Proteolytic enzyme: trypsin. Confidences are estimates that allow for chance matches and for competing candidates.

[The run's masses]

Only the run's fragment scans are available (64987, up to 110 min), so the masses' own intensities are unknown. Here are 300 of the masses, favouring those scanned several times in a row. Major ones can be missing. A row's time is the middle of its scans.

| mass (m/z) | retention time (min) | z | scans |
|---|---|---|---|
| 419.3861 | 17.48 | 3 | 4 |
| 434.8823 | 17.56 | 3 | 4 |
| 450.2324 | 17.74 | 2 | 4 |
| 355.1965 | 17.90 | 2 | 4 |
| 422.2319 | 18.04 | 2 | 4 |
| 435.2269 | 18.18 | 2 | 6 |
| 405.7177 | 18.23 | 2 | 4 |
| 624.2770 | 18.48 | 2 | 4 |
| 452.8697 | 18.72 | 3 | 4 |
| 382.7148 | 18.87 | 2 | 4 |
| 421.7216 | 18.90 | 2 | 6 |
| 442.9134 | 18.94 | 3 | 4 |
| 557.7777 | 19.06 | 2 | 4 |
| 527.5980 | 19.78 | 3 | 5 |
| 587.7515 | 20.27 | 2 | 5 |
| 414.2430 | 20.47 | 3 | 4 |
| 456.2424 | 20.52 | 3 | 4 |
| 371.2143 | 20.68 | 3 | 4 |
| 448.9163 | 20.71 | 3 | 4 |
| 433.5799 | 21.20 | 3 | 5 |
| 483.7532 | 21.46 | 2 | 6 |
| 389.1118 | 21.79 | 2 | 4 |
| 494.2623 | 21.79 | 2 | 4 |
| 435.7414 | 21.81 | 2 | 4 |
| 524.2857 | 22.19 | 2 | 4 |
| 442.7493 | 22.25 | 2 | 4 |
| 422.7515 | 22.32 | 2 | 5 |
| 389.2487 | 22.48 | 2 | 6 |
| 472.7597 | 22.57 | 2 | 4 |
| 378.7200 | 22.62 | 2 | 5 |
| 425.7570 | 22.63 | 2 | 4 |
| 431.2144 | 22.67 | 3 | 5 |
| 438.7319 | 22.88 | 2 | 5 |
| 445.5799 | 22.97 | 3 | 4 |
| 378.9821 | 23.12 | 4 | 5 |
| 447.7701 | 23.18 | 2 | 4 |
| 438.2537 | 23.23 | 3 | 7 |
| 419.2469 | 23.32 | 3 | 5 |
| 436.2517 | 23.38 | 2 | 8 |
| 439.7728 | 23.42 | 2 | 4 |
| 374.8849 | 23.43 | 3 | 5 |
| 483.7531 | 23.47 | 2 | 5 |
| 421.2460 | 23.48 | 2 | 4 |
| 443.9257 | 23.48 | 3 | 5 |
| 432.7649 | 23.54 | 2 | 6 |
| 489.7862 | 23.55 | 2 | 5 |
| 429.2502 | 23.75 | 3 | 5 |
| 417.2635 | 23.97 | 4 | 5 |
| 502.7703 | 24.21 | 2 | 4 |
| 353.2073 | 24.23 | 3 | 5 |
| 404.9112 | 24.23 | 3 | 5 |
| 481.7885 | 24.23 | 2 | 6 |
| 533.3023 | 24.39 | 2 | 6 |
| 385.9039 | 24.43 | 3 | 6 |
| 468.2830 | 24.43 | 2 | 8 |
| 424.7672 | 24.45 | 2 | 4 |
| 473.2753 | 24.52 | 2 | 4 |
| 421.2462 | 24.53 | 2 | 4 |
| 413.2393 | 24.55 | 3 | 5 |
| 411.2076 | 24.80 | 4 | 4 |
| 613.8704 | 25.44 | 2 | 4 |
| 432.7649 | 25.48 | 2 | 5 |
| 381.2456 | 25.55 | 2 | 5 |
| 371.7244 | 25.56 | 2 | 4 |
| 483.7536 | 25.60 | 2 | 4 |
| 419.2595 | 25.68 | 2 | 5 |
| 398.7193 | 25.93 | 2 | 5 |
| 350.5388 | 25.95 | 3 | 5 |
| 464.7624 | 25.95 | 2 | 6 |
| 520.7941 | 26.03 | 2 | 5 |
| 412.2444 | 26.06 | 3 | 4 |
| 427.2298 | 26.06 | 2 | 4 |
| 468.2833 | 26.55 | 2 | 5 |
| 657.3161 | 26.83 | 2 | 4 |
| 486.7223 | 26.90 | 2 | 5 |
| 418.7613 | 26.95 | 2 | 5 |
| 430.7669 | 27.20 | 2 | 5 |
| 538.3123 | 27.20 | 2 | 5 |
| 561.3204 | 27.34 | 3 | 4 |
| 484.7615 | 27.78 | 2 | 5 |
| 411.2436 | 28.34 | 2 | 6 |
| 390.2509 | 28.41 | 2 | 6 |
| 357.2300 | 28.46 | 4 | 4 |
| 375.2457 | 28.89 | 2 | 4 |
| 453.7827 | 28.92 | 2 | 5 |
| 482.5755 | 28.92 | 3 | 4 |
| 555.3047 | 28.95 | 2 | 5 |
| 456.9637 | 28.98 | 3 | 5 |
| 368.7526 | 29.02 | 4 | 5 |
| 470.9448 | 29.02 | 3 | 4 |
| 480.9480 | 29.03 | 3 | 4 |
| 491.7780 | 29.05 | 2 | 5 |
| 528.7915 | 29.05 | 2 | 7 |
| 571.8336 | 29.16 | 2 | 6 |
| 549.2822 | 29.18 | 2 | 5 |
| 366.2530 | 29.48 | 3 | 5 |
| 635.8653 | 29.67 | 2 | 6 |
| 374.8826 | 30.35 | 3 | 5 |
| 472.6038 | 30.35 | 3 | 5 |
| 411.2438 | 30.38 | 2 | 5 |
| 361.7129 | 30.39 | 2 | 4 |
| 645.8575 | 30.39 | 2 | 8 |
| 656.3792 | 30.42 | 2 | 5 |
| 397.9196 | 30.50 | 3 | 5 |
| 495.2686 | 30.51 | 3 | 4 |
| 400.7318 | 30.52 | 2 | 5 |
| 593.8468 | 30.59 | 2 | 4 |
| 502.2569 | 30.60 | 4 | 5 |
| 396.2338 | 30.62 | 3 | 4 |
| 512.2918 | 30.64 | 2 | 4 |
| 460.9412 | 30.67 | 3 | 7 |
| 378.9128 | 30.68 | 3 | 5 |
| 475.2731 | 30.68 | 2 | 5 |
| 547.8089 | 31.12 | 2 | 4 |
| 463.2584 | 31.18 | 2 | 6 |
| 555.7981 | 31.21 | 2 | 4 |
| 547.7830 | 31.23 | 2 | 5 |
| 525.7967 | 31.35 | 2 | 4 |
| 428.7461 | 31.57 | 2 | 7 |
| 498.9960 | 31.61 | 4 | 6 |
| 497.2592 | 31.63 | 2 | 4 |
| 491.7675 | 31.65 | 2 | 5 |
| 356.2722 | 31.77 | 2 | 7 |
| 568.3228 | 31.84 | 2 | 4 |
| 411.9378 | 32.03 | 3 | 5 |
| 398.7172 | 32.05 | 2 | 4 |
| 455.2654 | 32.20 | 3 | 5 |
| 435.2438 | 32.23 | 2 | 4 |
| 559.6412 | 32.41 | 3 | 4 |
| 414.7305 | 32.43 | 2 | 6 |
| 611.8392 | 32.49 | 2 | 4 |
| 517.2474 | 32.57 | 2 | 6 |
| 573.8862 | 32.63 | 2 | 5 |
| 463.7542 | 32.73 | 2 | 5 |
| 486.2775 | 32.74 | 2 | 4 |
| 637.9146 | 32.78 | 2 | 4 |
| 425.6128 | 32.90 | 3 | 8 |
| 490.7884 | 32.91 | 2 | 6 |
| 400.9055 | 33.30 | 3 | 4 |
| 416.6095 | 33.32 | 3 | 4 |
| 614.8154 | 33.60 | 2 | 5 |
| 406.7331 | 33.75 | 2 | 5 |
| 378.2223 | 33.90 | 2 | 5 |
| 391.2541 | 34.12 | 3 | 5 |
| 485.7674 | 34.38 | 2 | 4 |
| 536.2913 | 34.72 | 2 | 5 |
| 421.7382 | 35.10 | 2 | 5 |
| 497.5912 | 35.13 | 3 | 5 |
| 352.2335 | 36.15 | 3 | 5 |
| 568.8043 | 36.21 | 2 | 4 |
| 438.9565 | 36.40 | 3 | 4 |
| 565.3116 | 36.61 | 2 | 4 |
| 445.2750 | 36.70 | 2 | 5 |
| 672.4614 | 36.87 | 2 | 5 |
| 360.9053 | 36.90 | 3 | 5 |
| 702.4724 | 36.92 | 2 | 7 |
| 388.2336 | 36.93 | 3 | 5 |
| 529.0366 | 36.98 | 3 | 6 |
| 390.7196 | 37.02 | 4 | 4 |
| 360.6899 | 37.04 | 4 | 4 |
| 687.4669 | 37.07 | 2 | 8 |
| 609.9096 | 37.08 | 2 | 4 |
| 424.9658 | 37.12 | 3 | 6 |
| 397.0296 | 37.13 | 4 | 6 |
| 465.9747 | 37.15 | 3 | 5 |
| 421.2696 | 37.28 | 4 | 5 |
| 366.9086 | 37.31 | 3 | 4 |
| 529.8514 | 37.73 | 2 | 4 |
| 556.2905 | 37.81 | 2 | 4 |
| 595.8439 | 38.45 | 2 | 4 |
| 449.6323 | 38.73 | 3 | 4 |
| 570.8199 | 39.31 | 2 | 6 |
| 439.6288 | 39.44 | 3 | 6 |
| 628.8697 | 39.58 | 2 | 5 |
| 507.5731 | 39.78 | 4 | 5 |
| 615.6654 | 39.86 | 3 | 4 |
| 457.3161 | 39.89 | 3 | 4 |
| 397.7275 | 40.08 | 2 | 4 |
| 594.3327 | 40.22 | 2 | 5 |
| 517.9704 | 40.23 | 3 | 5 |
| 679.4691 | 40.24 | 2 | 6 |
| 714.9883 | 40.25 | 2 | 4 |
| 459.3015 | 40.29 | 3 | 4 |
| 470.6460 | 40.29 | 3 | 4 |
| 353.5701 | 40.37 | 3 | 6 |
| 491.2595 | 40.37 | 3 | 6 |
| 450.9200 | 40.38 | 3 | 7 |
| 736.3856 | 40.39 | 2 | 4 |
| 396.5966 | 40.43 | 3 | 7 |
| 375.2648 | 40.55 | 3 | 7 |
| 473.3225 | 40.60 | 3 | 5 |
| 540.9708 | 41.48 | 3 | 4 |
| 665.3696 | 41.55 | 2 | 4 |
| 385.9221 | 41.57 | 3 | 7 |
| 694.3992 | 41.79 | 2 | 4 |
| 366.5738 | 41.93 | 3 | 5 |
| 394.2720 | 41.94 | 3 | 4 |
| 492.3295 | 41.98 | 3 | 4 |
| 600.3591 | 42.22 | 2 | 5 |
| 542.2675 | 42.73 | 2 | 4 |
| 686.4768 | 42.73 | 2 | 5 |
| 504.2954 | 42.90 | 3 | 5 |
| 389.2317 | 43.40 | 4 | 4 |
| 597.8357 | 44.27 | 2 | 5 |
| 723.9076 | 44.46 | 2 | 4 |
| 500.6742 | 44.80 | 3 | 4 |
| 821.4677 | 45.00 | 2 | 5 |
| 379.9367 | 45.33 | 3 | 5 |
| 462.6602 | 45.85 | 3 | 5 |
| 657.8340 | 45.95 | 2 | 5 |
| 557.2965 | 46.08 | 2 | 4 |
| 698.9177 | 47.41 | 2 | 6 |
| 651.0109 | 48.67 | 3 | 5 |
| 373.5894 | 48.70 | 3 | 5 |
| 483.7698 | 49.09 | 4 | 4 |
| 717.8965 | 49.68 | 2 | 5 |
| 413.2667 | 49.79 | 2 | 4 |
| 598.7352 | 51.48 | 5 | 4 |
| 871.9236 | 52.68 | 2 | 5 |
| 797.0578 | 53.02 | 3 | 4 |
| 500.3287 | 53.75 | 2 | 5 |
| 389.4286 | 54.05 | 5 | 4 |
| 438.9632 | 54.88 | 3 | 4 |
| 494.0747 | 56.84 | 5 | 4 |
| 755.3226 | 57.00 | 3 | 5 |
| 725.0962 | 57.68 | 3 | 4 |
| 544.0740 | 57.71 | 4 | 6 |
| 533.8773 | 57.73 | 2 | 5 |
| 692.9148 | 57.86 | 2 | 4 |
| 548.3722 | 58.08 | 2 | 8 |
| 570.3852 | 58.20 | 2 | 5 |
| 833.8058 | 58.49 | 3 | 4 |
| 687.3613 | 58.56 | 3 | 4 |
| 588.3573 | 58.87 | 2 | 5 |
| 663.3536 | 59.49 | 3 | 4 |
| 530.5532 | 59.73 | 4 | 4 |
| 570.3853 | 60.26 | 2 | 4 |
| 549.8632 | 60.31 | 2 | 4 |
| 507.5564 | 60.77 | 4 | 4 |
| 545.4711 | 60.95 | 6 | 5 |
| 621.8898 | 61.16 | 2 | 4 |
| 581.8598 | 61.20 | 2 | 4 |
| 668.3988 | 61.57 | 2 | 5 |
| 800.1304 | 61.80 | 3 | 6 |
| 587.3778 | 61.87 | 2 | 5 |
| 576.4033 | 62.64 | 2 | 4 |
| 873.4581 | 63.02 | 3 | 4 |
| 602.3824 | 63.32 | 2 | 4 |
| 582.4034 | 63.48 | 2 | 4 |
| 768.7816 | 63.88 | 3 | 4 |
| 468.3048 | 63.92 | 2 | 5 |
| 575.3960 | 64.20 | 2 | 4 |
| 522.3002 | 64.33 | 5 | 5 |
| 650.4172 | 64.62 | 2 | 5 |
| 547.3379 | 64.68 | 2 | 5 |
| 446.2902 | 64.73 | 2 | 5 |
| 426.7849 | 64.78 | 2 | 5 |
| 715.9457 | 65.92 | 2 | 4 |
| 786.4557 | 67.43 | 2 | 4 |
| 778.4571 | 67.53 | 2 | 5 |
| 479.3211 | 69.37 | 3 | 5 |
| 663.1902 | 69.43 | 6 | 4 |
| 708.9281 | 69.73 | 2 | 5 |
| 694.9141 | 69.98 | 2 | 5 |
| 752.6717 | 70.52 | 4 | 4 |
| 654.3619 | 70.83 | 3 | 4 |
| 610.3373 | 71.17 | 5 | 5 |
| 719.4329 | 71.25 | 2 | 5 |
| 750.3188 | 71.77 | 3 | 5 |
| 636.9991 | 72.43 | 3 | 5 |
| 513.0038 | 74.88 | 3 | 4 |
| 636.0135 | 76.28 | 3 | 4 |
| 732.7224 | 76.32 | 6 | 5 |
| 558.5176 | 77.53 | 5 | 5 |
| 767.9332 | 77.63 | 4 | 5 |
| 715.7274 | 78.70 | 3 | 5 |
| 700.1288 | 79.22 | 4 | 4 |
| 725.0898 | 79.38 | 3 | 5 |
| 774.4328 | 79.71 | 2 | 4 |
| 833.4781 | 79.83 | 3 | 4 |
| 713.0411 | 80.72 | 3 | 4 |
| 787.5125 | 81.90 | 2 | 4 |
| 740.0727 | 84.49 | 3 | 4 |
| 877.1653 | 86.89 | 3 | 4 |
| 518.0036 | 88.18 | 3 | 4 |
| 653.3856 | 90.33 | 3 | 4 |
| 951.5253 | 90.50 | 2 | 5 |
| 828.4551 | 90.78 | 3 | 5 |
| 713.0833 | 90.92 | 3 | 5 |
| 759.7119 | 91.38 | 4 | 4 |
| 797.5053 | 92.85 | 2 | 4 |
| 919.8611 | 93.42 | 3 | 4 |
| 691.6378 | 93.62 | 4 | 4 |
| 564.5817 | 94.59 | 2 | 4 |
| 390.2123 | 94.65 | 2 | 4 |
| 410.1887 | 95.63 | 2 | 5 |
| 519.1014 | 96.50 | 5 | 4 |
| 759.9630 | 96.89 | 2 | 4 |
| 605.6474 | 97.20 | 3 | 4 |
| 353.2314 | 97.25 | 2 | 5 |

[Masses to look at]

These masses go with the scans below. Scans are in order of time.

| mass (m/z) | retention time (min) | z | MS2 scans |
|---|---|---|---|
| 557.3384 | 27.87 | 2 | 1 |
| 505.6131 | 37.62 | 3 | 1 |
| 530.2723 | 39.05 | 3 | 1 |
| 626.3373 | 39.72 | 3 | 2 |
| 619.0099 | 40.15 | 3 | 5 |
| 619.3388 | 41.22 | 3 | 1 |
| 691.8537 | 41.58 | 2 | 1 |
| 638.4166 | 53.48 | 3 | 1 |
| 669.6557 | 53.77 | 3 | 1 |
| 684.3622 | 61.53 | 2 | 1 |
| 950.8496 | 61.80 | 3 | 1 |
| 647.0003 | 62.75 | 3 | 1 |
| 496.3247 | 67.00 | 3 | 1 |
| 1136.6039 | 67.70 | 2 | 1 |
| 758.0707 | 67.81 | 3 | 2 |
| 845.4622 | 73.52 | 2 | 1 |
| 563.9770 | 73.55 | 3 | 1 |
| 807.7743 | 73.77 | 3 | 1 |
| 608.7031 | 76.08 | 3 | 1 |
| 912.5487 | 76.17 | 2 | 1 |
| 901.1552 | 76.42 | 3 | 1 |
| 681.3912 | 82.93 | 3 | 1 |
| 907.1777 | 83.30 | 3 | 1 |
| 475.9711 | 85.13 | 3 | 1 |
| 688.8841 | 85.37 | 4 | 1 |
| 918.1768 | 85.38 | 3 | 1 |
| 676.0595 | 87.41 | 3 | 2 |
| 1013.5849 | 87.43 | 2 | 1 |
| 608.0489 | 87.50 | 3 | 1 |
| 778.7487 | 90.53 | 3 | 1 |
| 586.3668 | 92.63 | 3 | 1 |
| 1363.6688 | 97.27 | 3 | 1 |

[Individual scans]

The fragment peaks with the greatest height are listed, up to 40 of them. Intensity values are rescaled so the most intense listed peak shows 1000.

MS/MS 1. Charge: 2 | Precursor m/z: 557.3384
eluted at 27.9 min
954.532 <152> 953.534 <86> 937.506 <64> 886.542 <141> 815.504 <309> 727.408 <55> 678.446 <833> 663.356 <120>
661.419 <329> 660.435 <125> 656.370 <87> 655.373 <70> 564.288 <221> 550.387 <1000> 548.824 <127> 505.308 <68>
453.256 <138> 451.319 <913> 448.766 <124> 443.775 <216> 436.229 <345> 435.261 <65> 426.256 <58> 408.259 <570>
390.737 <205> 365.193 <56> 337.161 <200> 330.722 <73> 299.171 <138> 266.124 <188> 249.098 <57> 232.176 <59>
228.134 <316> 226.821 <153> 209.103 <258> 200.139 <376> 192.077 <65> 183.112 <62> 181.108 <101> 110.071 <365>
Peptide call: NIAHQVK[+304.2071]
Probability: 0.95
What each peak is:
* 110.07 = imm. H
* 181.11 = AH-CO internal
* 200.14 = a2
* 209.10 = AH internal
* 228.13 = b2
* 266.12 = HQ internal
* 299.17 = b3
* 337.16 = AHQ internal
* 365.19 = HQV internal
* 408.26 = y4²⁺
* 435.26 = y5-NH3²⁺
* 436.23 = b4
* 443.78 = y5²⁺
* 451.32 = y1
* 548.82 = precursor-NH3²⁺
* 550.39 = y2
* 564.29 = b5
* 660.44 = y3-H2O
* 661.42 = y3-NH3
* 663.36 = b6
* 678.45 = y3
* 815.50 = y4
* 886.54 = y5

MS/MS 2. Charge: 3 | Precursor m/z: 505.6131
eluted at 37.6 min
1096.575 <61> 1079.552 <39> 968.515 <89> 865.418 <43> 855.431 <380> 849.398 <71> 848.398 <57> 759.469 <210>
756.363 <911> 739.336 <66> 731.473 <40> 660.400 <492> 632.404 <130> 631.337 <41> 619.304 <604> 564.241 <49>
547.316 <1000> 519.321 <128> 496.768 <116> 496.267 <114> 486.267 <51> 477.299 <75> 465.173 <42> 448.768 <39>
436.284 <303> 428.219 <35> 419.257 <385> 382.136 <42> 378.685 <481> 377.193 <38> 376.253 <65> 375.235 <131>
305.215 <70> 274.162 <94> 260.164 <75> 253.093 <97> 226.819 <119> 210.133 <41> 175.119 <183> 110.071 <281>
Peptide call: [+304.2071]-NQLVHDETVR
Probability: 0.99
What each peak is:
* 110.07 = imm. H
* 175.12 = y1
* 253.09 = HD internal
* 305.22 = cleaved tag
* 375.24 = y3
* 378.69 = y6²⁺
* 382.14 = HDE internal
* 419.26 = b1
* 428.22 = y7²⁺
* 448.77 = b5²⁺
* 486.27 = y4-H2O
* 519.32 = a2
* 547.32 = b2
* 619.30 = y5
* 632.40 = a3
* 660.40 = b3
* 731.47 = a4
* 739.34 = y6-NH3
* 756.36 = y6
* 759.47 = b4
* 855.43 = y7
* 968.52 = y8
* 1079.55 = y9-NH3
* 1096.58 = y9

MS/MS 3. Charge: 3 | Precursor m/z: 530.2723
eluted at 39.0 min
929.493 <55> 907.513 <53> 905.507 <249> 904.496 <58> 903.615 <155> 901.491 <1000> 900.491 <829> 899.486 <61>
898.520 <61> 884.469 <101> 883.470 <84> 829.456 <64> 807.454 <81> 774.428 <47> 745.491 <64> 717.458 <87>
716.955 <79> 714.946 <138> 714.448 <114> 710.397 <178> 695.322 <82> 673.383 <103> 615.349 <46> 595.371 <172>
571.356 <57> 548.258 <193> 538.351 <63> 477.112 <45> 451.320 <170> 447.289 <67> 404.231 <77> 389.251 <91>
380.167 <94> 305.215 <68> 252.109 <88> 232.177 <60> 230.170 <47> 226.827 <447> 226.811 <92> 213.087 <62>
Peptide call: HNGAPAFSPDGSK[+304.2071]
Probability: 0.99
What each peak is:
* 252.11 = b2
* 305.22 = cleaved tag
* 380.17 = b4
* 404.23 = y5²⁺
* 451.32 = y1
* 538.35 = y2
* 548.26 = b6
* 595.37 = y3
* 695.32 = b7
* 710.40 = y4
* 807.45 = y5

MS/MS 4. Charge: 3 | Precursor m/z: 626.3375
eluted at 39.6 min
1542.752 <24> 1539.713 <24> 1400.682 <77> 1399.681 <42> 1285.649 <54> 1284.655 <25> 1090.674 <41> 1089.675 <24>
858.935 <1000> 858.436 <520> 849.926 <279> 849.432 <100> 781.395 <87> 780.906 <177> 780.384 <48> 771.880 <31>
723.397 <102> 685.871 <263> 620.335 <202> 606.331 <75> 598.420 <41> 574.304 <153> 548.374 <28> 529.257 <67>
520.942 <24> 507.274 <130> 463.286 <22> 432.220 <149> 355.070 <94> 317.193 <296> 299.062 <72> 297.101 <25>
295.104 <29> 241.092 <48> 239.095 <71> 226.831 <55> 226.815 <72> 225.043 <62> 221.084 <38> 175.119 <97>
Peptide call: [+304.2071]-SDVQAAK[+304.2071]DDAAR and a sodium ion in place of a proton (+21.982 Da), position not fixed by the fragments
Probability: 0.40
Lower-ranked matches: something else, probability 0.60
What each peak is:
* 175.12 = y1
* 317.19 = y3
* 432.22 = y4
* 507.27 = b2
* 620.34 = precursor-H2O³⁺
* 685.87 = y10²⁺
* 723.40 = b8²⁺
* 780.91 = b9²⁺

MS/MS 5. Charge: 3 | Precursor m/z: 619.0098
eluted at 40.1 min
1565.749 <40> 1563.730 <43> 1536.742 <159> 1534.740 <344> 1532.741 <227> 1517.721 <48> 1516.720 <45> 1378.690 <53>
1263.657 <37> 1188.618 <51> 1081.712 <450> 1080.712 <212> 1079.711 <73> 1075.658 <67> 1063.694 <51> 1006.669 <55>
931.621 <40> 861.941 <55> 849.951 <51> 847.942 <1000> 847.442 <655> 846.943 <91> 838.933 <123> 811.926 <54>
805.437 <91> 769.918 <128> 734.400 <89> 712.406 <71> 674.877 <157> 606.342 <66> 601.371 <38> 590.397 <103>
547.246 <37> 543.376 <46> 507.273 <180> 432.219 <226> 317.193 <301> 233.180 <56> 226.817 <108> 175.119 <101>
Peptide call: [+304.2071]-SDVQAAK[+304.2071]DDAAR
Probability: 0.99
What each peak is:
* 175.12 = y1
* 317.19 = y3
* 432.22 = y4
* 507.27 = b2
* 547.25 = y5
* 606.34 = b3
* 674.88 = y10²⁺
* 712.41 = b8²⁺
* 734.40 = b4
* 769.92 = b9²⁺
* 805.44 = b5

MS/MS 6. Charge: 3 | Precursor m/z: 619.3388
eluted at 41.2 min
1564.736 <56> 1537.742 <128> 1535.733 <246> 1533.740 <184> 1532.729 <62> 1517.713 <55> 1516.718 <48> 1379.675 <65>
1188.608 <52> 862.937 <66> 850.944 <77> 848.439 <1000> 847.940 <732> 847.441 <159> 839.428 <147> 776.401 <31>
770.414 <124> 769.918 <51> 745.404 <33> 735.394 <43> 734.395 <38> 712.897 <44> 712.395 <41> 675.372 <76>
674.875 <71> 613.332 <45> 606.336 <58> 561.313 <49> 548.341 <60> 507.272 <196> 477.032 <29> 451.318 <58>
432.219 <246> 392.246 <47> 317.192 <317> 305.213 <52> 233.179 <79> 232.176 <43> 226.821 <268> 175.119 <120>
Compared with scan 5, this peptide measures about 0.99 Da heavier. Recurring here: scan 5's b2, b3, y1, y3 and y4. Moved by the same mass, divided by the ion's charge: that scan's b8²⁺ to 712.90, b9²⁺ to 770.41, y10²⁺ to 675.37.
Peptide call: [+304.2071]-SDVQ[+0.9840]AAK[+304.2071]DDAAR
Probability: 0.98
What each peak is:
* 175.12 = y1
* 305.21 = cleaved tag
* 317.19 = y3
* 392.25 = b1
* 432.22 = y4
* 507.27 = b2
* 561.31 = y8²⁺
* 606.34 = b3
* 613.33 = precursor-H2O³⁺
* 675.37 = y10²⁺
* 712.90 = b8²⁺
* 734.40 = AK[+304.2071]DD internal
* 770.41 = b9²⁺

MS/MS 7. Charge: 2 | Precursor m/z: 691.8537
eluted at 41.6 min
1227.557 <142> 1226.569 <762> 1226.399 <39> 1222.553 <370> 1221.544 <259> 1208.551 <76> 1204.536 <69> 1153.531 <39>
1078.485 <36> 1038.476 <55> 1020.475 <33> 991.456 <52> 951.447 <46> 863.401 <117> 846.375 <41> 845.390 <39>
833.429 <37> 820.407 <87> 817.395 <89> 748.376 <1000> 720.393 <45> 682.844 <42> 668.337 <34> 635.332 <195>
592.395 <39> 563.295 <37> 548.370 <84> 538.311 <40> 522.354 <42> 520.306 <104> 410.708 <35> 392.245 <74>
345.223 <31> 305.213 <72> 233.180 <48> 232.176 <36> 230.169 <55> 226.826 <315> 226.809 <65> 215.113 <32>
Peptide call: [+304.2071]-SQEAM[+15.9949]QAAAR
Probability: 0.90
What each peak is:
* 305.21 = cleaved tag
* 392.25 = b1
* 520.31 = b2
* 682.84 = precursor-H2O²⁺
* 720.39 = b4
* 845.39 = y8-H2O
* 846.38 = y8-NH3
* 863.40 = y8
* 991.46 = y9

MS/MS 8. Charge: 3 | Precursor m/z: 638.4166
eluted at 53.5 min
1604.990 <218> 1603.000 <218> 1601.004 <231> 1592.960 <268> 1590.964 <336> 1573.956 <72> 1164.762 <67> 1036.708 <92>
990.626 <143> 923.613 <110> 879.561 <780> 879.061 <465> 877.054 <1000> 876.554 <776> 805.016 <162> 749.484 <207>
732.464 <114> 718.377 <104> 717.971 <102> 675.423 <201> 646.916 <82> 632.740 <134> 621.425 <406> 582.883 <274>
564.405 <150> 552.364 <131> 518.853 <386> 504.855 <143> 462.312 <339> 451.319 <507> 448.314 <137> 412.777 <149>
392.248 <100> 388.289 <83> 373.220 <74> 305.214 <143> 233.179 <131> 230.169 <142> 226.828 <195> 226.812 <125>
Peptide call: [+304.2071]-SK[+304.2071]VIQQGLK[+304.2071]
Probability: 0.99
What each peak is:
* 305.21 = cleaved tag
* 392.25 = b1
* 412.78 = b2²⁺
* 451.32 = y1
* 462.31 = b3²⁺
* 518.85 = b4²⁺
* 564.41 = y2
* 582.88 = b5²⁺
* 621.43 = y3
* 632.74 = precursor-NH3³⁺
* 646.92 = b6²⁺
* 675.42 = b7²⁺
* 732.46 = y4-NH3
* 749.48 = y4
* 923.61 = b3
* 990.63 = y6
* 1036.71 = b4
* 1164.76 = b5

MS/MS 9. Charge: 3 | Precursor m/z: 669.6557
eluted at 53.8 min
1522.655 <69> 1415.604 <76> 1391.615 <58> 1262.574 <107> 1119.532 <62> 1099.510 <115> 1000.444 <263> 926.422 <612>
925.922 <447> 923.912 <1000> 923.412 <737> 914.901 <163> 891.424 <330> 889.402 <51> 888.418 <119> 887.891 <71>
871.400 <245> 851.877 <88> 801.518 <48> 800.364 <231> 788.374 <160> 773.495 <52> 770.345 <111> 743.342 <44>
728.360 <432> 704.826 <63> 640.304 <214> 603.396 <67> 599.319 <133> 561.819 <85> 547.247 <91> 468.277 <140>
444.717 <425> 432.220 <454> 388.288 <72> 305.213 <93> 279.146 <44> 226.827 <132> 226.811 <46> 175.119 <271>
Peptide call: [+304.2071]-YMEYVEAGGRDQER
Probability: 0.99
What each peak is:
* 175.12 = y1
* 305.21 = cleaved tag
* 432.22 = y3
* 444.72 = y8²⁺
* 468.28 = b1
* 547.25 = y4
* 599.32 = b2
* 640.30 = y11²⁺
* 704.83 = y12²⁺
* 728.36 = b3
* 743.34 = y6-NH3
* 770.35 = y13²⁺
* 788.37 = b11²⁺
* 800.36 = y7-NH3
* 871.40 = y8-NH3
* 891.42 = b4
* 1000.44 = y9-NH3
* 1099.51 = y10-NH3
* 1119.53 = b6
* 1262.57 = y11-NH3
* 1391.62 = y12-NH3
* 1522.66 = y13-NH3

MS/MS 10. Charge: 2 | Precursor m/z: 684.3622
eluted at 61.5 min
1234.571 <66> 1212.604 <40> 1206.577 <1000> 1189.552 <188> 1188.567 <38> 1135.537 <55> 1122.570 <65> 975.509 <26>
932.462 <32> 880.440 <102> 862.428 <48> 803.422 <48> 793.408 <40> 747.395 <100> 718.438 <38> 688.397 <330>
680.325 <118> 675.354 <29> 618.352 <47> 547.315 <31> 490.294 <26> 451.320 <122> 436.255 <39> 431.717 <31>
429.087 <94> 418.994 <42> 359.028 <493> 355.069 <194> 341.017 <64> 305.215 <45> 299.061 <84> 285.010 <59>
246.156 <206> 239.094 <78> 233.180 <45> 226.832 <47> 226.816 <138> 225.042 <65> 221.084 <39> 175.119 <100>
Peptide call: [+304.2071]-MQ[+0.9840]DLSLEAR
Probability: 0.99
What each peak is:
* 175.12 = y1
* 246.16 = y2
* 305.22 = cleaved tag
* 436.26 = b1
* 675.35 = precursor-H2O²⁺
* 680.33 = b3
* 688.40 = y6
* 793.41 = b4
* 803.42 = y7
* 862.43 = b5-H2O
* 880.44 = b5
* 932.46 = y8
* 975.51 = b6-H2O
* 1122.57 = b7

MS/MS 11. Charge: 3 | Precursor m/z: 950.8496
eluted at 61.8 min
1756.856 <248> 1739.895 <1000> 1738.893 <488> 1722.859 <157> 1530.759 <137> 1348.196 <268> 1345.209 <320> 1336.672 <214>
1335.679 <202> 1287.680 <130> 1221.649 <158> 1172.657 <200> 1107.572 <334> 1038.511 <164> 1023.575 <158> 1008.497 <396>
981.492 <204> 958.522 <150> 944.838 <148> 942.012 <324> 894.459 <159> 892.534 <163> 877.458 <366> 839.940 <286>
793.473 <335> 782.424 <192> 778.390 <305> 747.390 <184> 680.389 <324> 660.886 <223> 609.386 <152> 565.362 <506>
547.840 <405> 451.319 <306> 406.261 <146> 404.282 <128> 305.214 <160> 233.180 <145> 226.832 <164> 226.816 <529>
Peptide call: [+304.2071]-VK[+304.2071]EEPEAGDDITSQEVVLGAR
Probability: 0.90
What each peak is:
* 305.21 = cleaved tag
* 404.28 = b1
* 547.84 = b4²⁺
* 660.89 = b6²⁺
* 782.42 = b9²⁺
* 839.94 = b10²⁺
* 944.84 = precursor-H2O³⁺
* 958.52 = y9
* 1172.66 = y11
* 1287.68 = y12
* 1530.76 = y15
* 1756.86 = y17

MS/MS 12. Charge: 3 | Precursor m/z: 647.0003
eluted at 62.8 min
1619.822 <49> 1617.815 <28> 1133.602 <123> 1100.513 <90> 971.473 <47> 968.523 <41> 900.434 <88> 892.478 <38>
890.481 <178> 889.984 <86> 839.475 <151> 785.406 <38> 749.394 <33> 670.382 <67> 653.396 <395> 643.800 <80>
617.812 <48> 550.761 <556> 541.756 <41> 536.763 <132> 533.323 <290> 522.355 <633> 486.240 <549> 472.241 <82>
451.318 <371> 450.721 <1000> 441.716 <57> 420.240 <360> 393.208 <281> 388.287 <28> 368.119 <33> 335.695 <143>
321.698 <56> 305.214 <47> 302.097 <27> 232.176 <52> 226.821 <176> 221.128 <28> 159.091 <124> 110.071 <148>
Peptide call: [+304.2071]-DLHDDAEWMAK[+304.2071]
Probability: 0.99
What each peak is:
* 110.07 = imm. H
* 159.09 = imm. W
* 302.10 = DDA internal
* 305.21 = cleaved tag
* 335.70 = b3²⁺
* 368.12 = HDD internal
* 393.21 = b4²⁺
* 420.24 = b1
* 441.72 = b5-H2O²⁺
* 450.72 = b5²⁺
* 451.32 = y1
* 486.24 = b6²⁺
* 522.36 = y2
* 533.32 = b2
* 541.76 = b7-H2O²⁺
* 550.76 = b7²⁺
* 643.80 = b8²⁺
* 653.40 = y3
* 670.38 = b3
* 785.41 = b4
* 839.48 = y4
* 900.43 = b5
* 968.52 = y5
* 971.47 = b6
* 1100.51 = b7

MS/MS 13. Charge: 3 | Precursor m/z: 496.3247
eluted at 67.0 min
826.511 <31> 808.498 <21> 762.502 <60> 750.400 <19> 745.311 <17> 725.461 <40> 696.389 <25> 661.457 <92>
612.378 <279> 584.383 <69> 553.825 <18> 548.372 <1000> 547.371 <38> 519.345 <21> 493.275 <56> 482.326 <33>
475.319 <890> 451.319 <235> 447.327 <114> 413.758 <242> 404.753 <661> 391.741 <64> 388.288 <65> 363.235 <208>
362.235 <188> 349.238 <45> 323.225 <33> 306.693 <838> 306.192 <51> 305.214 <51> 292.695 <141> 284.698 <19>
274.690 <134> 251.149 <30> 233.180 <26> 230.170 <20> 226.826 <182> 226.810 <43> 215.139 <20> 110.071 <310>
Peptide call: [+304.2071]-GIHLTLPK[+304.2071]
Probability: 0.99
What each peak is:
* 110.07 = imm. H
* 215.14 = LT internal
* 251.15 = IH internal
* 274.69 = y2²⁺
* 305.21 = cleaved tag
* 306.69 = b3²⁺
* 362.24 = b1
* 363.24 = b4²⁺
* 404.75 = b5-H2O²⁺
* 413.76 = b5²⁺
* 447.33 = a2
* 451.32 = y1
* 475.32 = b2
* 548.37 = y2
* 584.38 = a3
* 612.38 = b3
* 661.46 = y3
* 725.46 = b4
* 762.50 = y4
* 808.50 = b5-H2O
* 826.51 = b5

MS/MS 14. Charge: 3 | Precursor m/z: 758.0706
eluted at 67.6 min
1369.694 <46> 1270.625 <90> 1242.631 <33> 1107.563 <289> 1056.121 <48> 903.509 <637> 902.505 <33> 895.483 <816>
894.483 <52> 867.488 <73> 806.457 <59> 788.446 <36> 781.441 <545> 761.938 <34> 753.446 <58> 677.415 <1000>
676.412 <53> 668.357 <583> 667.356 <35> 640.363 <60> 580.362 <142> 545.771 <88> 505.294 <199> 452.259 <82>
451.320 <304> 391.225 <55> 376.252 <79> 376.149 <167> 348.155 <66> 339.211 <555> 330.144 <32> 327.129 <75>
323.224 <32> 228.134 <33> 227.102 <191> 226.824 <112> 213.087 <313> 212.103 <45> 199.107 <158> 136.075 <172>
Peptide call: [+304.2071]-AEYINPDYVPEPEK[+304.2071]
Probability: 0.99
What each peak is:
* 136.08 = imm. Y
* 199.11 = PE-CO internal
* 212.10 = NP internal
* 213.09 = PD internal
* 227.10 = PE internal
* 228.13 = IN internal
* 327.13 = NPD internal
* 339.21 = y3²⁺
* 376.15 = PDY internal
* 376.25 = b1
* 451.32 = y1
* 452.26 = y5²⁺
* 505.29 = b2
* 580.36 = y2
* 640.36 = a3
* 668.36 = b3
* 677.42 = y3
* 753.45 = a4
* 781.44 = b4
* 788.45 = y4-H2O
* 806.46 = y4
* 867.49 = a5
* 895.48 = b5
* 903.51 = y5
* 1107.56 = b7
* 1242.63 = a8
* 1270.63 = b8
* 1369.69 = b9

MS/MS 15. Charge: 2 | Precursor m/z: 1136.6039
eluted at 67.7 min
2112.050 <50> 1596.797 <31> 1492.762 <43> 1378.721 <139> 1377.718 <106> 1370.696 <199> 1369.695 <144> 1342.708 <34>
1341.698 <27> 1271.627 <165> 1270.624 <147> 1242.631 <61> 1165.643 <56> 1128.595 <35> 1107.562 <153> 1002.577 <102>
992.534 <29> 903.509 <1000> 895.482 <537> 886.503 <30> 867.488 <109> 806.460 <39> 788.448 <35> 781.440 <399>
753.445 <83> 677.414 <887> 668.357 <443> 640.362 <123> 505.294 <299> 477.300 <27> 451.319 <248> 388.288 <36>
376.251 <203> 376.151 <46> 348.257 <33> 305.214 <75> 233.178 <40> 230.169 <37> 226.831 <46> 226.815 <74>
Same neutral mass as scan 14, in a different charge state and at about the same time. The peaks in common include that scan's b5, b7, b8, b9, y1, y3, y4 and y5.
Peptide call: [+304.2071]-AEYINPDYVPEPEK[+304.2071]
Probability: 0.99
What each peak is:
* 305.21 = cleaved tag
* 348.26 = a1
* 376.15 = PDY internal
* 376.25 = b1
* 451.32 = y1
* 477.30 = a2
* 505.29 = b2
* 640.36 = a3
* 668.36 = b3
* 677.41 = y3
* 753.45 = a4
* 781.44 = b4
* 788.45 = y4-H2O
* 806.46 = y4
* 867.49 = a5
* 895.48 = b5
* 903.51 = y5
* 992.53 = b6
* 1002.58 = y6
* 1107.56 = b7
* 1165.64 = y7
* 1242.63 = a8
* 1270.62 = b8
* 1271.63 = b8 isotope
* 1341.70 = a9
* 1342.71 = a9 isotope
* 1369.70 = b9
* 1370.70 = b9 isotope
* 1377.72 = y9
* 1378.72 = y9 isotope

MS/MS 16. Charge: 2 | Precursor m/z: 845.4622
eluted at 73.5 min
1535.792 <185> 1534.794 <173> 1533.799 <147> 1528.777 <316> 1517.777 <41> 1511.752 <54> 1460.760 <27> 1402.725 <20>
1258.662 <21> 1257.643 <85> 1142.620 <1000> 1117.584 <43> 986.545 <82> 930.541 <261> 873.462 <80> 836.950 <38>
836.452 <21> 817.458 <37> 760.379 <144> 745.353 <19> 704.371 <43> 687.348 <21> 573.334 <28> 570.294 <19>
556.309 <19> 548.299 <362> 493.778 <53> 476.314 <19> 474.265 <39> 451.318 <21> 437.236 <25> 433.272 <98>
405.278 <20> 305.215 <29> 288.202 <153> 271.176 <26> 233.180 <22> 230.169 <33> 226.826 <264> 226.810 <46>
Peptide call: [+304.2071]-QDPDIIMVGEIR
Probability: 0.99
What each peak is:
* 271.18 = y2-NH3
* 288.20 = y2
* 305.22 = cleaved tag
* 405.28 = a1
* 433.27 = b1
* 474.27 = y4
* 548.30 = b2
* 556.31 = y5-NH3
* 570.29 = PDIIM internal
* 573.33 = y5
* 687.35 = y6-NH3
* 704.37 = y6
* 760.38 = b4
* 817.46 = y7
* 836.45 = precursor-H2O²⁺
* 836.95 = precursor-NH3²⁺
* 873.46 = b5
* 930.54 = y8
* 986.55 = b6
* 1117.58 = b7
* 1142.62 = y10
* 1257.64 = y11
* 1402.73 = b10

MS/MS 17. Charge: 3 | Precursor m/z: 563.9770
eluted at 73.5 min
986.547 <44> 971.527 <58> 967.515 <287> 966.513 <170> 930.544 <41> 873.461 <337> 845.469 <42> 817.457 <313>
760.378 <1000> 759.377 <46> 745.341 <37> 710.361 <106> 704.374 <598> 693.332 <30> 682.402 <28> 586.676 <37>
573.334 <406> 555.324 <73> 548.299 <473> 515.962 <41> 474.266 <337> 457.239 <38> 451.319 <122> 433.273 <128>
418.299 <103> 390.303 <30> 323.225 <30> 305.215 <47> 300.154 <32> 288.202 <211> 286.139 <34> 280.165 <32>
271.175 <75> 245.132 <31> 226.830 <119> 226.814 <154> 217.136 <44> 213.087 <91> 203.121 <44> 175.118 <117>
Same neutral mass as scan 16, in a different charge state and at about the same time. Shared peaks include scan 16's b5, b6, y2, y4, y5, y6, y7 and y8.
Peptide call: [+304.2071]-QDPDIIMVGEIR
Probability: 0.99
What each peak is:
* 175.12 = y1
* 213.09 = DP internal
* 217.14 = IM-CO internal
* 245.13 = IM internal
* 271.18 = y2-NH3
* 286.14 = VGE internal
* 288.20 = y2
* 300.15 = GEI internal
* 305.22 = cleaved tag
* 433.27 = b1
* 457.24 = y4-NH3
* 474.27 = y4
* 548.30 = b2
* 555.32 = y5-H2O
* 573.33 = y5
* 704.37 = y6
* 760.38 = b4
* 817.46 = y7
* 845.47 = a5
* 873.46 = b5
* 930.54 = y8
* 986.55 = b6

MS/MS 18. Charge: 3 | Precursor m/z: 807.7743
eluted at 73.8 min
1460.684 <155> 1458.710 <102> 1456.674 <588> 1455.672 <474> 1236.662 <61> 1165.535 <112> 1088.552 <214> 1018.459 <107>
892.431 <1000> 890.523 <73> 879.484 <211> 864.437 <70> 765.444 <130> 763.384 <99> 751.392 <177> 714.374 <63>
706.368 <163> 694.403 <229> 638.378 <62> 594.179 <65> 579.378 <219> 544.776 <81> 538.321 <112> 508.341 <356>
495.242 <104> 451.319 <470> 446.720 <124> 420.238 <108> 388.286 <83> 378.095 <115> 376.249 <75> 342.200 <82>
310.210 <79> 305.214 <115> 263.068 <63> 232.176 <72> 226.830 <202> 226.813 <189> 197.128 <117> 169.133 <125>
Peptide call: [+304.2071]-ASN[+0.9840]QGEPVILDINADAGK[+304.2071]
Probability: 0.55
Lower-ranked matches: [+304.2071]-ASNQ[+0.9840]GEPVILDINADAGK[+304.2071], probability 0.45
What each peak is (top candidate):
* 169.13 = PV-CO internal
* 197.13 = PV internal
* 305.21 = cleaved tag
* 310.21 = PVI internal
* 342.20 = ILD internal
* 376.25 = b1
* 451.32 = y1
* 508.34 = y2
* 538.32 = PVILD internal
* 579.38 = y3
* 694.40 = y4
* 706.37 = b4
* 763.38 = b5
* 765.44 = y5
* 864.44 = a6
* 879.48 = y6
* 892.43 = b6
* 1088.55 = b8

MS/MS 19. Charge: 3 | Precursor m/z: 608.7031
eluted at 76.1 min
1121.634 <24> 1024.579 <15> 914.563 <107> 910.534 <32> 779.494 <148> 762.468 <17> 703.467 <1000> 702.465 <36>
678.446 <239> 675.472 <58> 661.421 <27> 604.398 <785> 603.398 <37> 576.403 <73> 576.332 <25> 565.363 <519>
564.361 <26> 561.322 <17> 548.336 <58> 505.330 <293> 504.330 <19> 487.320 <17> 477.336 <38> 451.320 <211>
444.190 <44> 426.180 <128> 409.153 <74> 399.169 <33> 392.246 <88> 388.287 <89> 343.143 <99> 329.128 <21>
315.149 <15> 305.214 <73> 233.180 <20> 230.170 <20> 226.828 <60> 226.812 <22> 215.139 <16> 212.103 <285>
Peptide call: [+304.2071]-SLVVPNMTLNK[+304.2071]
Probability: 0.99
What each peak is:
* 212.10 = PN internal
* 215.14 = TL internal
* 305.21 = cleaved tag
* 343.14 = PNM internal
* 392.25 = b1
* 444.19 = PNMT internal
* 451.32 = y1
* 477.34 = a2
* 487.32 = b2-H2O
* 505.33 = b2
* 548.34 = y2-NH3
* 561.32 = y7²⁺
* 565.36 = y2
* 576.40 = a3
* 604.40 = b3
* 661.42 = y3-NH3
* 675.47 = a4
* 678.45 = y3
* 703.47 = b4
* 762.47 = y4-NH3
* 779.49 = y4
* 910.53 = y5
* 914.56 = b6
* 1024.58 = y6
* 1121.63 = y7

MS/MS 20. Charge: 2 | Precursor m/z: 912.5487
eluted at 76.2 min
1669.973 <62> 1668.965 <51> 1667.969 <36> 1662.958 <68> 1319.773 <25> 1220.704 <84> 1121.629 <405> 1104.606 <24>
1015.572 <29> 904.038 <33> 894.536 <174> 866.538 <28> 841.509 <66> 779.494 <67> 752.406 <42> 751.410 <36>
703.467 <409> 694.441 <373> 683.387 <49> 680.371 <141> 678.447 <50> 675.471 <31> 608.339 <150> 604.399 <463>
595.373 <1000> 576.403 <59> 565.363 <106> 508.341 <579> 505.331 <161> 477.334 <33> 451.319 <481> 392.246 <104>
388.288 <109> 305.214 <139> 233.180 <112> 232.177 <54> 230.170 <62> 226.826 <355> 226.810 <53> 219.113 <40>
Same neutral mass as scan 19, at another charge and at about the same time. The peaks in common include that scan's b2, b3, b4, y1, y2, y3, y4 and y7.
Peptide call: [+304.2071]-SLVVPNMTLNK[+304.2071]
Probability: 0.99
What each peak is:
* 305.21 = cleaved tag
* 392.25 = b1
* 451.32 = y1
* 477.33 = a2
* 505.33 = b2
* 565.36 = y2
* 576.40 = a3
* 604.40 = b3
* 675.47 = a4
* 678.45 = y3
* 703.47 = b4
* 779.49 = y4
* 904.04 = precursor-NH3²⁺
* 1104.61 = y7-NH3
* 1121.63 = y7
* 1220.70 = y8
* 1319.77 = y9

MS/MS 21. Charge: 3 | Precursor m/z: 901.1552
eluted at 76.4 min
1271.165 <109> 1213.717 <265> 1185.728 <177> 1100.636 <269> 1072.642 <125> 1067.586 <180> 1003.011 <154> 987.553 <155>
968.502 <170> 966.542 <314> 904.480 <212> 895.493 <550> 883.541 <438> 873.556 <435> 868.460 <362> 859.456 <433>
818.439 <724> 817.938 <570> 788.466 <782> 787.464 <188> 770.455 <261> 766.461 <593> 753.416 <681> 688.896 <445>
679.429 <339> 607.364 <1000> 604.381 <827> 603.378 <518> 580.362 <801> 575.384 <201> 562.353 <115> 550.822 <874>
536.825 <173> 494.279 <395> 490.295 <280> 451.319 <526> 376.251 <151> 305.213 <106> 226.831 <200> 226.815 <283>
Peptide call: [+304.2071]-RPASEAALLYEETAESVEK[+304.2071]
Probability: 0.99
What each peak is:
* 305.21 = cleaved tag
* 451.32 = y1
* 494.28 = b7²⁺
* 550.82 = b8²⁺
* 562.35 = y2-H2O
* 580.36 = y2
* 607.36 = b9²⁺
* 679.43 = y3
* 688.90 = b10²⁺
* 753.42 = b11²⁺
* 766.46 = y4
* 817.94 = b12²⁺
* 818.44 = b12²⁺ isotope
* 859.46 = b13-H2O²⁺
* 868.46 = b13²⁺
* 966.54 = y6
* 968.50 = b15²⁺
* 987.55 = b7
* 1003.01 = b16-H2O²⁺
* 1067.59 = y7
* 1072.64 = a8
* 1100.64 = b8
* 1185.73 = a9
* 1213.72 = b9

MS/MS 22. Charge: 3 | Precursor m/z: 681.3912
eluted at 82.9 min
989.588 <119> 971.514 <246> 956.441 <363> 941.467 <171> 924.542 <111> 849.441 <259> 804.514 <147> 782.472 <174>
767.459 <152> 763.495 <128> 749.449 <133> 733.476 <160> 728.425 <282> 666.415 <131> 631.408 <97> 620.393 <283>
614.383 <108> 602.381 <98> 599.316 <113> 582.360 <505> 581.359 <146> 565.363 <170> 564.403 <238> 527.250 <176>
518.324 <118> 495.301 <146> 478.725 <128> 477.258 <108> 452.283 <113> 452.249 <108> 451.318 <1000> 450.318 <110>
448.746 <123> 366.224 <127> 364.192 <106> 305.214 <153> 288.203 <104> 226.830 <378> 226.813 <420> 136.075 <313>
Peptide call: [+304.2071]-M[+15.9949]FQDNPLLAQLK[+304.2071]
Probability: 0.99
What each peak is:
* 305.21 = cleaved tag
* 451.32 = y1
* 452.25 = b1
* 564.40 = y2
* 599.32 = b2
* 763.50 = y4
* 956.44 = b5
Looks chimeric with: [+304.2071]-FLTTM[+15.9949]GYESLMK[+304.2071] [z=3] - b2 565.36, y2 582.36, b3 666.42, b4 767.46, y4 782.47, b6 971.51

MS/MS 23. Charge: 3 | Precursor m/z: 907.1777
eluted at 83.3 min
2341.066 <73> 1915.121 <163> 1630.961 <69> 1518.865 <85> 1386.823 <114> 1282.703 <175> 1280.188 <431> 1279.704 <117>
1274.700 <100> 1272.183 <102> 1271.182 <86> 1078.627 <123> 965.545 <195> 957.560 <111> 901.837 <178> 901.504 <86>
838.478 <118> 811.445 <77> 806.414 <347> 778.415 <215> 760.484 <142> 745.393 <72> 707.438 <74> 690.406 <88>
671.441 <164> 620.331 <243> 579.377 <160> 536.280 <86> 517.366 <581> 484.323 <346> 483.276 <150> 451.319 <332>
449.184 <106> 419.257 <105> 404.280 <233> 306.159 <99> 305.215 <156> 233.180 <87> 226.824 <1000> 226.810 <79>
Peptide call: [+304.2071]-NSNWPSVLMNENK[+304.2071]IPVIR
Probability: 0.90
What each peak is:
* 305.22 = cleaved tag
* 419.26 = b1
* 484.32 = y4
* 620.33 = b3
* 778.42 = a4
* 806.41 = b4
* 901.50 = precursor-NH3³⁺
* 901.84 = precursor-NH3³⁺ isotope
* 957.56 = y14²⁺
* 1630.96 = y11
Looks chimeric with: [+304.2071]-VIPGFM[+15.9949]IQGGGFTEQMQQK[+304.2071] [z=3] - y1 451.32, b2 517.37, y2 579.38, b4 671.44, y3 707.44, y4 838.48, b6 965.55, b7 1078.63

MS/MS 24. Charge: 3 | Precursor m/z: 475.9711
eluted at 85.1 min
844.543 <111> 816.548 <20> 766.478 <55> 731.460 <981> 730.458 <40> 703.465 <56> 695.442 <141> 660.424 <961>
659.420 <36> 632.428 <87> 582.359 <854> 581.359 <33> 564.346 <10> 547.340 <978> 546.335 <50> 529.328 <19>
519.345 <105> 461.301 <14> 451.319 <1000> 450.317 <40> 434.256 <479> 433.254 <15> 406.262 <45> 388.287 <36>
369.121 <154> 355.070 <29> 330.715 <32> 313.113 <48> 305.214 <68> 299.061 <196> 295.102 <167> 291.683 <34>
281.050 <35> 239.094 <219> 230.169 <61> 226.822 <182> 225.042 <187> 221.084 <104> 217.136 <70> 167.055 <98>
Peptide call: [+304.2071]-ELLALMK[+304.2071]
Probability: 0.99
What each peak is:
* 291.68 = y2²⁺
* 305.21 = cleaved tag
* 406.26 = a1
* 434.26 = b1
* 451.32 = y1
* 519.35 = a2
* 529.33 = b2-H2O
* 547.34 = b2
* 564.35 = y2-H2O
* 582.36 = y2
* 632.43 = a3
* 660.42 = b3
* 695.44 = y3
* 703.47 = a4
* 731.46 = b4
* 766.48 = y4
* 816.55 = a5
* 844.54 = b5

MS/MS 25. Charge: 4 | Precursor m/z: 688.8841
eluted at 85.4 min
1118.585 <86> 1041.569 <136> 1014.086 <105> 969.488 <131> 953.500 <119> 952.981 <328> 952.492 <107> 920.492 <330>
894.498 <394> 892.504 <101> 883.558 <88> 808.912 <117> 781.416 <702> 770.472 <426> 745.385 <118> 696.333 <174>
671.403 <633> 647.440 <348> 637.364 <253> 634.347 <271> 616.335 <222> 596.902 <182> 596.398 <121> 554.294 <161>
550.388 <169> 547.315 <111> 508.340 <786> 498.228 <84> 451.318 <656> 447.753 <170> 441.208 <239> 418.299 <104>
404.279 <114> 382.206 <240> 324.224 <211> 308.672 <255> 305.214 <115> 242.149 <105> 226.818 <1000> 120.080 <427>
Peptide call: [+304.2071]-NQSFLFSTLSPSQQIVYGK[+304.2071]
Probability: 0.99
What each peak is:
* 120.08 = imm. F
* 242.15 = QI internal
* 305.21 = cleaved tag
* 441.21 = PSQQ internal
* 451.32 = y1
* 508.34 = y2
* 547.32 = b2
* 554.29 = PSQQI internal
* 616.34 = b3-H2O
* 634.35 = b3
* 671.40 = y3
* 770.47 = y4
* 781.42 = b4
* 883.56 = y5
* 894.50 = b5
* 1041.57 = b6

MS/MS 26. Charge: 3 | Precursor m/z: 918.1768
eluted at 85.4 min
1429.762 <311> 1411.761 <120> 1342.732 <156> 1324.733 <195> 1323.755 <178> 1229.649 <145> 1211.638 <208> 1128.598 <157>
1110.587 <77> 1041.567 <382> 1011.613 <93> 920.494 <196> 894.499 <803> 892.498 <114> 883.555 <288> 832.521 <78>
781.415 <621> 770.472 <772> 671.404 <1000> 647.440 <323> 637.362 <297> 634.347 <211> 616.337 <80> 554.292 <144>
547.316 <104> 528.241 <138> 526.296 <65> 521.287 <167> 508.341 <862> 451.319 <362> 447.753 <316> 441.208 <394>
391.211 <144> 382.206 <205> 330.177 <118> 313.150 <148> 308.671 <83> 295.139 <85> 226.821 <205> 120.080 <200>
The same neutral mass as scan 25, in a different charge state and at about the same time. Shared peaks include that scan's b4, b5, b6, y1, y2, y3, y4 and y5.
Peptide call: [+304.2071]-NQSFLFSTLSPSQQIVYGK[+304.2071]
Probability: 0.99
What each peak is:
* 120.08 = imm. F
* 295.14 = PSQ-H2O internal
* 313.15 = PSQ internal
* 441.21 = PSQQ internal
* 451.32 = y1
* 508.34 = y2
* 547.32 = b2
* 554.29 = PSQQI internal
* 616.34 = b3-H2O
* 634.35 = b3
* 671.40 = y3
* 770.47 = y4
* 781.42 = b4
* 883.56 = y5
* 894.50 = b5
* 1011.61 = y6
* 1041.57 = b6
* 1110.59 = b7-H2O
* 1128.60 = b7
* 1211.64 = b8-H2O
* 1229.65 = b8
* 1323.76 = y9
* 1342.73 = b9
* 1411.76 = b10-H2O
* 1429.76 = b10

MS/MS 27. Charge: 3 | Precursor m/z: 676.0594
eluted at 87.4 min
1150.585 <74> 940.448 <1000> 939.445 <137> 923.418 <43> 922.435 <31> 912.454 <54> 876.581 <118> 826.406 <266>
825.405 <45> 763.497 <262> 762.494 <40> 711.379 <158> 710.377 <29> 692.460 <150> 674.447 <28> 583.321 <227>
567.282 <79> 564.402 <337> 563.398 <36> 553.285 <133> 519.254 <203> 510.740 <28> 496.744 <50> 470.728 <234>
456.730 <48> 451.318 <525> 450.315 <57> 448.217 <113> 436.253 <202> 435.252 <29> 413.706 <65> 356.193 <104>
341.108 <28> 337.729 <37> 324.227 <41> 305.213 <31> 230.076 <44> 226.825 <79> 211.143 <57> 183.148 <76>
Against scan 22, this peptide measures about 16.00 Da lighter. Shared peaks include that scan's y1, y2 and y4. Moved by the same mass: that scan's b1 to 436.25, b2 to 583.32, b5 to 940.45.
Peptide call: [+304.2071]-MFQDNPLLAQLK[+304.2071]
Probability: 0.99
What each peak is:
* 183.15 = PL-CO internal
* 211.14 = PL internal
* 230.08 = DN internal
* 305.21 = cleaved tag
* 324.23 = PLL internal
* 436.25 = b1
* 451.32 = y1
* 564.40 = y2
* 583.32 = b2
* 674.45 = y3-H2O
* 692.46 = y3
* 711.38 = b3
* 763.50 = y4
* 826.41 = b4
* 876.58 = y5
* 912.45 = a5
* 922.44 = b5-H2O
* 923.42 = b5-NH3
* 940.45 = b5
* 1150.59 = b7

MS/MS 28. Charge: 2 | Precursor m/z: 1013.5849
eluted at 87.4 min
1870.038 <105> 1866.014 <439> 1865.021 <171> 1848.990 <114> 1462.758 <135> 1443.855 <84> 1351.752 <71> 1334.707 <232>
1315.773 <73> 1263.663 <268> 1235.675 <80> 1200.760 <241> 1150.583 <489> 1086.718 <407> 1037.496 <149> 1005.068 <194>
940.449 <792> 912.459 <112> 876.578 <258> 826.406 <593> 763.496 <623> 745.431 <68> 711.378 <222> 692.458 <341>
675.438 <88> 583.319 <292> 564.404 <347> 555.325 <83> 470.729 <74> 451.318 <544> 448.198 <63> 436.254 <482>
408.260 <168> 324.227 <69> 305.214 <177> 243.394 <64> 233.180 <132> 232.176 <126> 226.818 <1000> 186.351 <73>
Same neutral mass as scan 27, in a different charge state and at about the same time. The peaks in common include scan 27's b4, b5, b7, y1, y2, y3, y4 and y5.
Peptide call: [+304.2071]-MFQDNPLLAQLK[+304.2071]
Probability: 0.99
What each peak is:
* 305.21 = cleaved tag
* 324.23 = PLL internal
* 408.26 = a1
* 436.25 = b1
* 451.32 = y1
* 555.33 = a2
* 564.40 = y2
* 583.32 = b2
* 675.44 = y3-NH3
* 692.46 = y3
* 711.38 = b3
* 763.50 = y4
* 826.41 = b4
* 876.58 = y5
* 912.46 = a5
* 940.45 = b5
* 1005.07 = precursor-NH3²⁺
* 1037.50 = b6
* 1086.72 = y7
* 1150.58 = b7
* 1200.76 = y8
* 1235.68 = a8
* 1263.66 = b8
* 1315.77 = y9
* 1334.71 = b9
* 1443.86 = y10
* 1462.76 = b10

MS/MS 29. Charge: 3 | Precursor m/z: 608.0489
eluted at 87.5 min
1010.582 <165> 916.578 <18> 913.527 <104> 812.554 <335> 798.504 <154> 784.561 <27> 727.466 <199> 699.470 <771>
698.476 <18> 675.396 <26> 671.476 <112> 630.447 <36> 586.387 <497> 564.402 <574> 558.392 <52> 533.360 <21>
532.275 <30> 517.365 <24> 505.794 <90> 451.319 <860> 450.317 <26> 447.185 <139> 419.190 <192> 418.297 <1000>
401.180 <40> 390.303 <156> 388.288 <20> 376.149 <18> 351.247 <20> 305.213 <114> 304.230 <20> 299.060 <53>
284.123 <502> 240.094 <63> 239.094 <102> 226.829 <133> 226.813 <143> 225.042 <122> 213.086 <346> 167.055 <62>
Peptide call: [+304.2071]-IPALIPDAYIK[+304.2071]
Probability: 0.99
What each peak is:
* 213.09 = PD internal
* 284.12 = PDA internal
* 305.21 = cleaved tag
* 390.30 = a1
* 418.30 = b1
* 447.19 = PDAY internal
* 451.32 = y1
* 505.79 = y6²⁺
* 558.39 = a3
* 564.40 = y2
* 586.39 = b3
* 671.48 = a4
* 699.47 = b4
* 727.47 = y3
* 784.56 = a5
* 798.50 = y4
* 812.55 = b5
* 913.53 = y5
* 1010.58 = y6

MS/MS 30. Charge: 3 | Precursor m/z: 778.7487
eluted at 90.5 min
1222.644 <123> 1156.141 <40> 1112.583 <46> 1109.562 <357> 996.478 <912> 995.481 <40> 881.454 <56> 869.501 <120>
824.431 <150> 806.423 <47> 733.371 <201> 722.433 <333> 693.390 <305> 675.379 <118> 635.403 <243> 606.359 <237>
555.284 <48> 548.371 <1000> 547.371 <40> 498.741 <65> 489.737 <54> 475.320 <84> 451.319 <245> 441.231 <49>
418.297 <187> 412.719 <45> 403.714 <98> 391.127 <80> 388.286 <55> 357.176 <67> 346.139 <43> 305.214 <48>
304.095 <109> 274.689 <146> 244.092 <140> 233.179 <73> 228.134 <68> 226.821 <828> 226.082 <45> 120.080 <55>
Peptide call: [+304.2071]-LGMSMGDLLNEFSSPK[+304.2071]
Probability: 0.99
What each peak is:
* 120.08 = imm. F
* 226.08 = NE-H2O internal
* 228.13 = LN internal
* 244.09 = NE internal
* 274.69 = y2²⁺
* 304.10 = MGD internal
* 305.21 = cleaved tag
* 357.18 = LNE internal
* 391.13 = SMGD internal
* 418.30 = b1
* 451.32 = y1
* 475.32 = b2
* 548.37 = y2
* 606.36 = b3
* 635.40 = y3
* 675.38 = b4-H2O
* 693.39 = b4
* 722.43 = y4
* 806.42 = b5-H2O
* 824.43 = b5
* 869.50 = y5
* 881.45 = b6
* 996.48 = b7
* 1109.56 = b8
* 1112.58 = y7
* 1222.64 = b9

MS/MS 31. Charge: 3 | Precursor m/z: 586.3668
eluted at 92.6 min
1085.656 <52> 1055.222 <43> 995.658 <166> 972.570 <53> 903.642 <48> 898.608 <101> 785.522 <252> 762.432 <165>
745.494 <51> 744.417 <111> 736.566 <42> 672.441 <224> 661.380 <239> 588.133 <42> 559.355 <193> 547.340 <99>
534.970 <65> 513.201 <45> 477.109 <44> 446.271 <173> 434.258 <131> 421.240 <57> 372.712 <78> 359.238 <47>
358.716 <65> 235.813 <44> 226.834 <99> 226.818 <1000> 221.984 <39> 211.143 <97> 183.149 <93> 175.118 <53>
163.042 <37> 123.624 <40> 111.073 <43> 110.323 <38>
Peptide call: [+304.2071]-EVQTPILILSALR
Probability: 0.45
Lower-ranked matches: [+304.2071]-EINTPILILSALR, probability 0.45
What each peak is (top candidate):
* 175.12 = y1
* 183.15 = PI-CO internal
* 211.14 = PI internal
* 359.24 = y3
* 434.26 = b1
* 446.27 = y4
* 559.36 = y5
* 661.38 = b3
* 672.44 = y6
* 744.42 = b4-H2O
* 762.43 = b4
* 785.52 = y7
* 898.61 = y8
* 972.57 = b6
* 995.66 = y9
* 1085.66 = b7

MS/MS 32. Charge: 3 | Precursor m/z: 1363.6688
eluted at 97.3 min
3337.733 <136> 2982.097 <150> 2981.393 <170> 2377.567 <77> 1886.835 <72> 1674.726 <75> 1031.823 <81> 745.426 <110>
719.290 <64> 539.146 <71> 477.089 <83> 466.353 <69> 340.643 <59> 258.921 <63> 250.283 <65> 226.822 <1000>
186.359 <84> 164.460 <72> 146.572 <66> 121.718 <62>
Peptide call: unknown

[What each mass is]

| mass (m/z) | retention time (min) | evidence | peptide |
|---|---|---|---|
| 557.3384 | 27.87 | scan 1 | NIAHQVK[+304.2071] |
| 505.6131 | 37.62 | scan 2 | [+304.2071]-NQLVHDETVR |
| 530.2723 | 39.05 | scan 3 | HNGAPAFSPDGSK[+304.2071] |
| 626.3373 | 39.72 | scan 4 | [+304.2071]-SDVQAAK[+304.2071]DDAAR with a sodium ion in place of a proton (+21.982 Da); the site is not settled (only a guess) |
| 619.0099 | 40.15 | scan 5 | [+304.2071]-SDVQAAK[+304.2071]DDAAR |
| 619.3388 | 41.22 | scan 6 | [+304.2071]-SDVQ[+0.9840]AAK[+304.2071]DDAAR |
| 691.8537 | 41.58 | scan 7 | [+304.2071]-SQEAM[+15.9949]QAAAR |
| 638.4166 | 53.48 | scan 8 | [+304.2071]-SK[+304.2071]VIQQGLK[+304.2071] |
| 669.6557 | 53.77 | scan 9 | [+304.2071]-YMEYVEAGGRDQER |
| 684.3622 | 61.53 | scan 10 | [+304.2071]-MQ[+0.9840]DLSLEAR |
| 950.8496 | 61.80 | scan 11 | [+304.2071]-VK[+304.2071]EEPEAGDDITSQEVVLGAR |
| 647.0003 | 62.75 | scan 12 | [+304.2071]-DLHDDAEWMAK[+304.2071] |
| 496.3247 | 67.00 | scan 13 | [+304.2071]-GIHLTLPK[+304.2071] |
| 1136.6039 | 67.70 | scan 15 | [+304.2071]-AEYINPDYVPEPEK[+304.2071] |
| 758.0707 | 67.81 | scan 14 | [+304.2071]-AEYINPDYVPEPEK[+304.2071] |
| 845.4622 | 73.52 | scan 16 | [+304.2071]-QDPDIIMVGEIR |
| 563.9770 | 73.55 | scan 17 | [+304.2071]-QDPDIIMVGEIR |
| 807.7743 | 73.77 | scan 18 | [+304.2071]-ASN[+0.9840]QGEPVILDINADAGK[+304.2071] (site uncertain) |
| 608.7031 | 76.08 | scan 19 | [+304.2071]-SLVVPNMTLNK[+304.2071] |
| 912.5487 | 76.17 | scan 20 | [+304.2071]-SLVVPNMTLNK[+304.2071] |
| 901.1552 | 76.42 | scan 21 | [+304.2071]-RPASEAALLYEETAESVEK[+304.2071] |
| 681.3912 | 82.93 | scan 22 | [+304.2071]-M[+15.9949]FQDNPLLAQLK[+304.2071] |
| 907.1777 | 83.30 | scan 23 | [+304.2071]-NSNWPSVLMNENK[+304.2071]IPVIR |
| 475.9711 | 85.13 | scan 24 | [+304.2071]-ELLALMK[+304.2071] |
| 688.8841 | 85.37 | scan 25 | [+304.2071]-NQSFLFSTLSPSQQIVYGK[+304.2071] |
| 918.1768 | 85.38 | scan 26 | [+304.2071]-NQSFLFSTLSPSQQIVYGK[+304.2071] |
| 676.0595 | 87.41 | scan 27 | [+304.2071]-MFQDNPLLAQLK[+304.2071] |
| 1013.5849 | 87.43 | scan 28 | [+304.2071]-MFQDNPLLAQLK[+304.2071] |
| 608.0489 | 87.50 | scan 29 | [+304.2071]-IPALIPDAYIK[+304.2071] |
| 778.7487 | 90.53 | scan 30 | [+304.2071]-LGMSMGDLLNEFSSPK[+304.2071] |
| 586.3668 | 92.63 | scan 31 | [+304.2071]-EVQTPILILSALR (only a guess) |
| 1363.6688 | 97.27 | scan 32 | unassigned |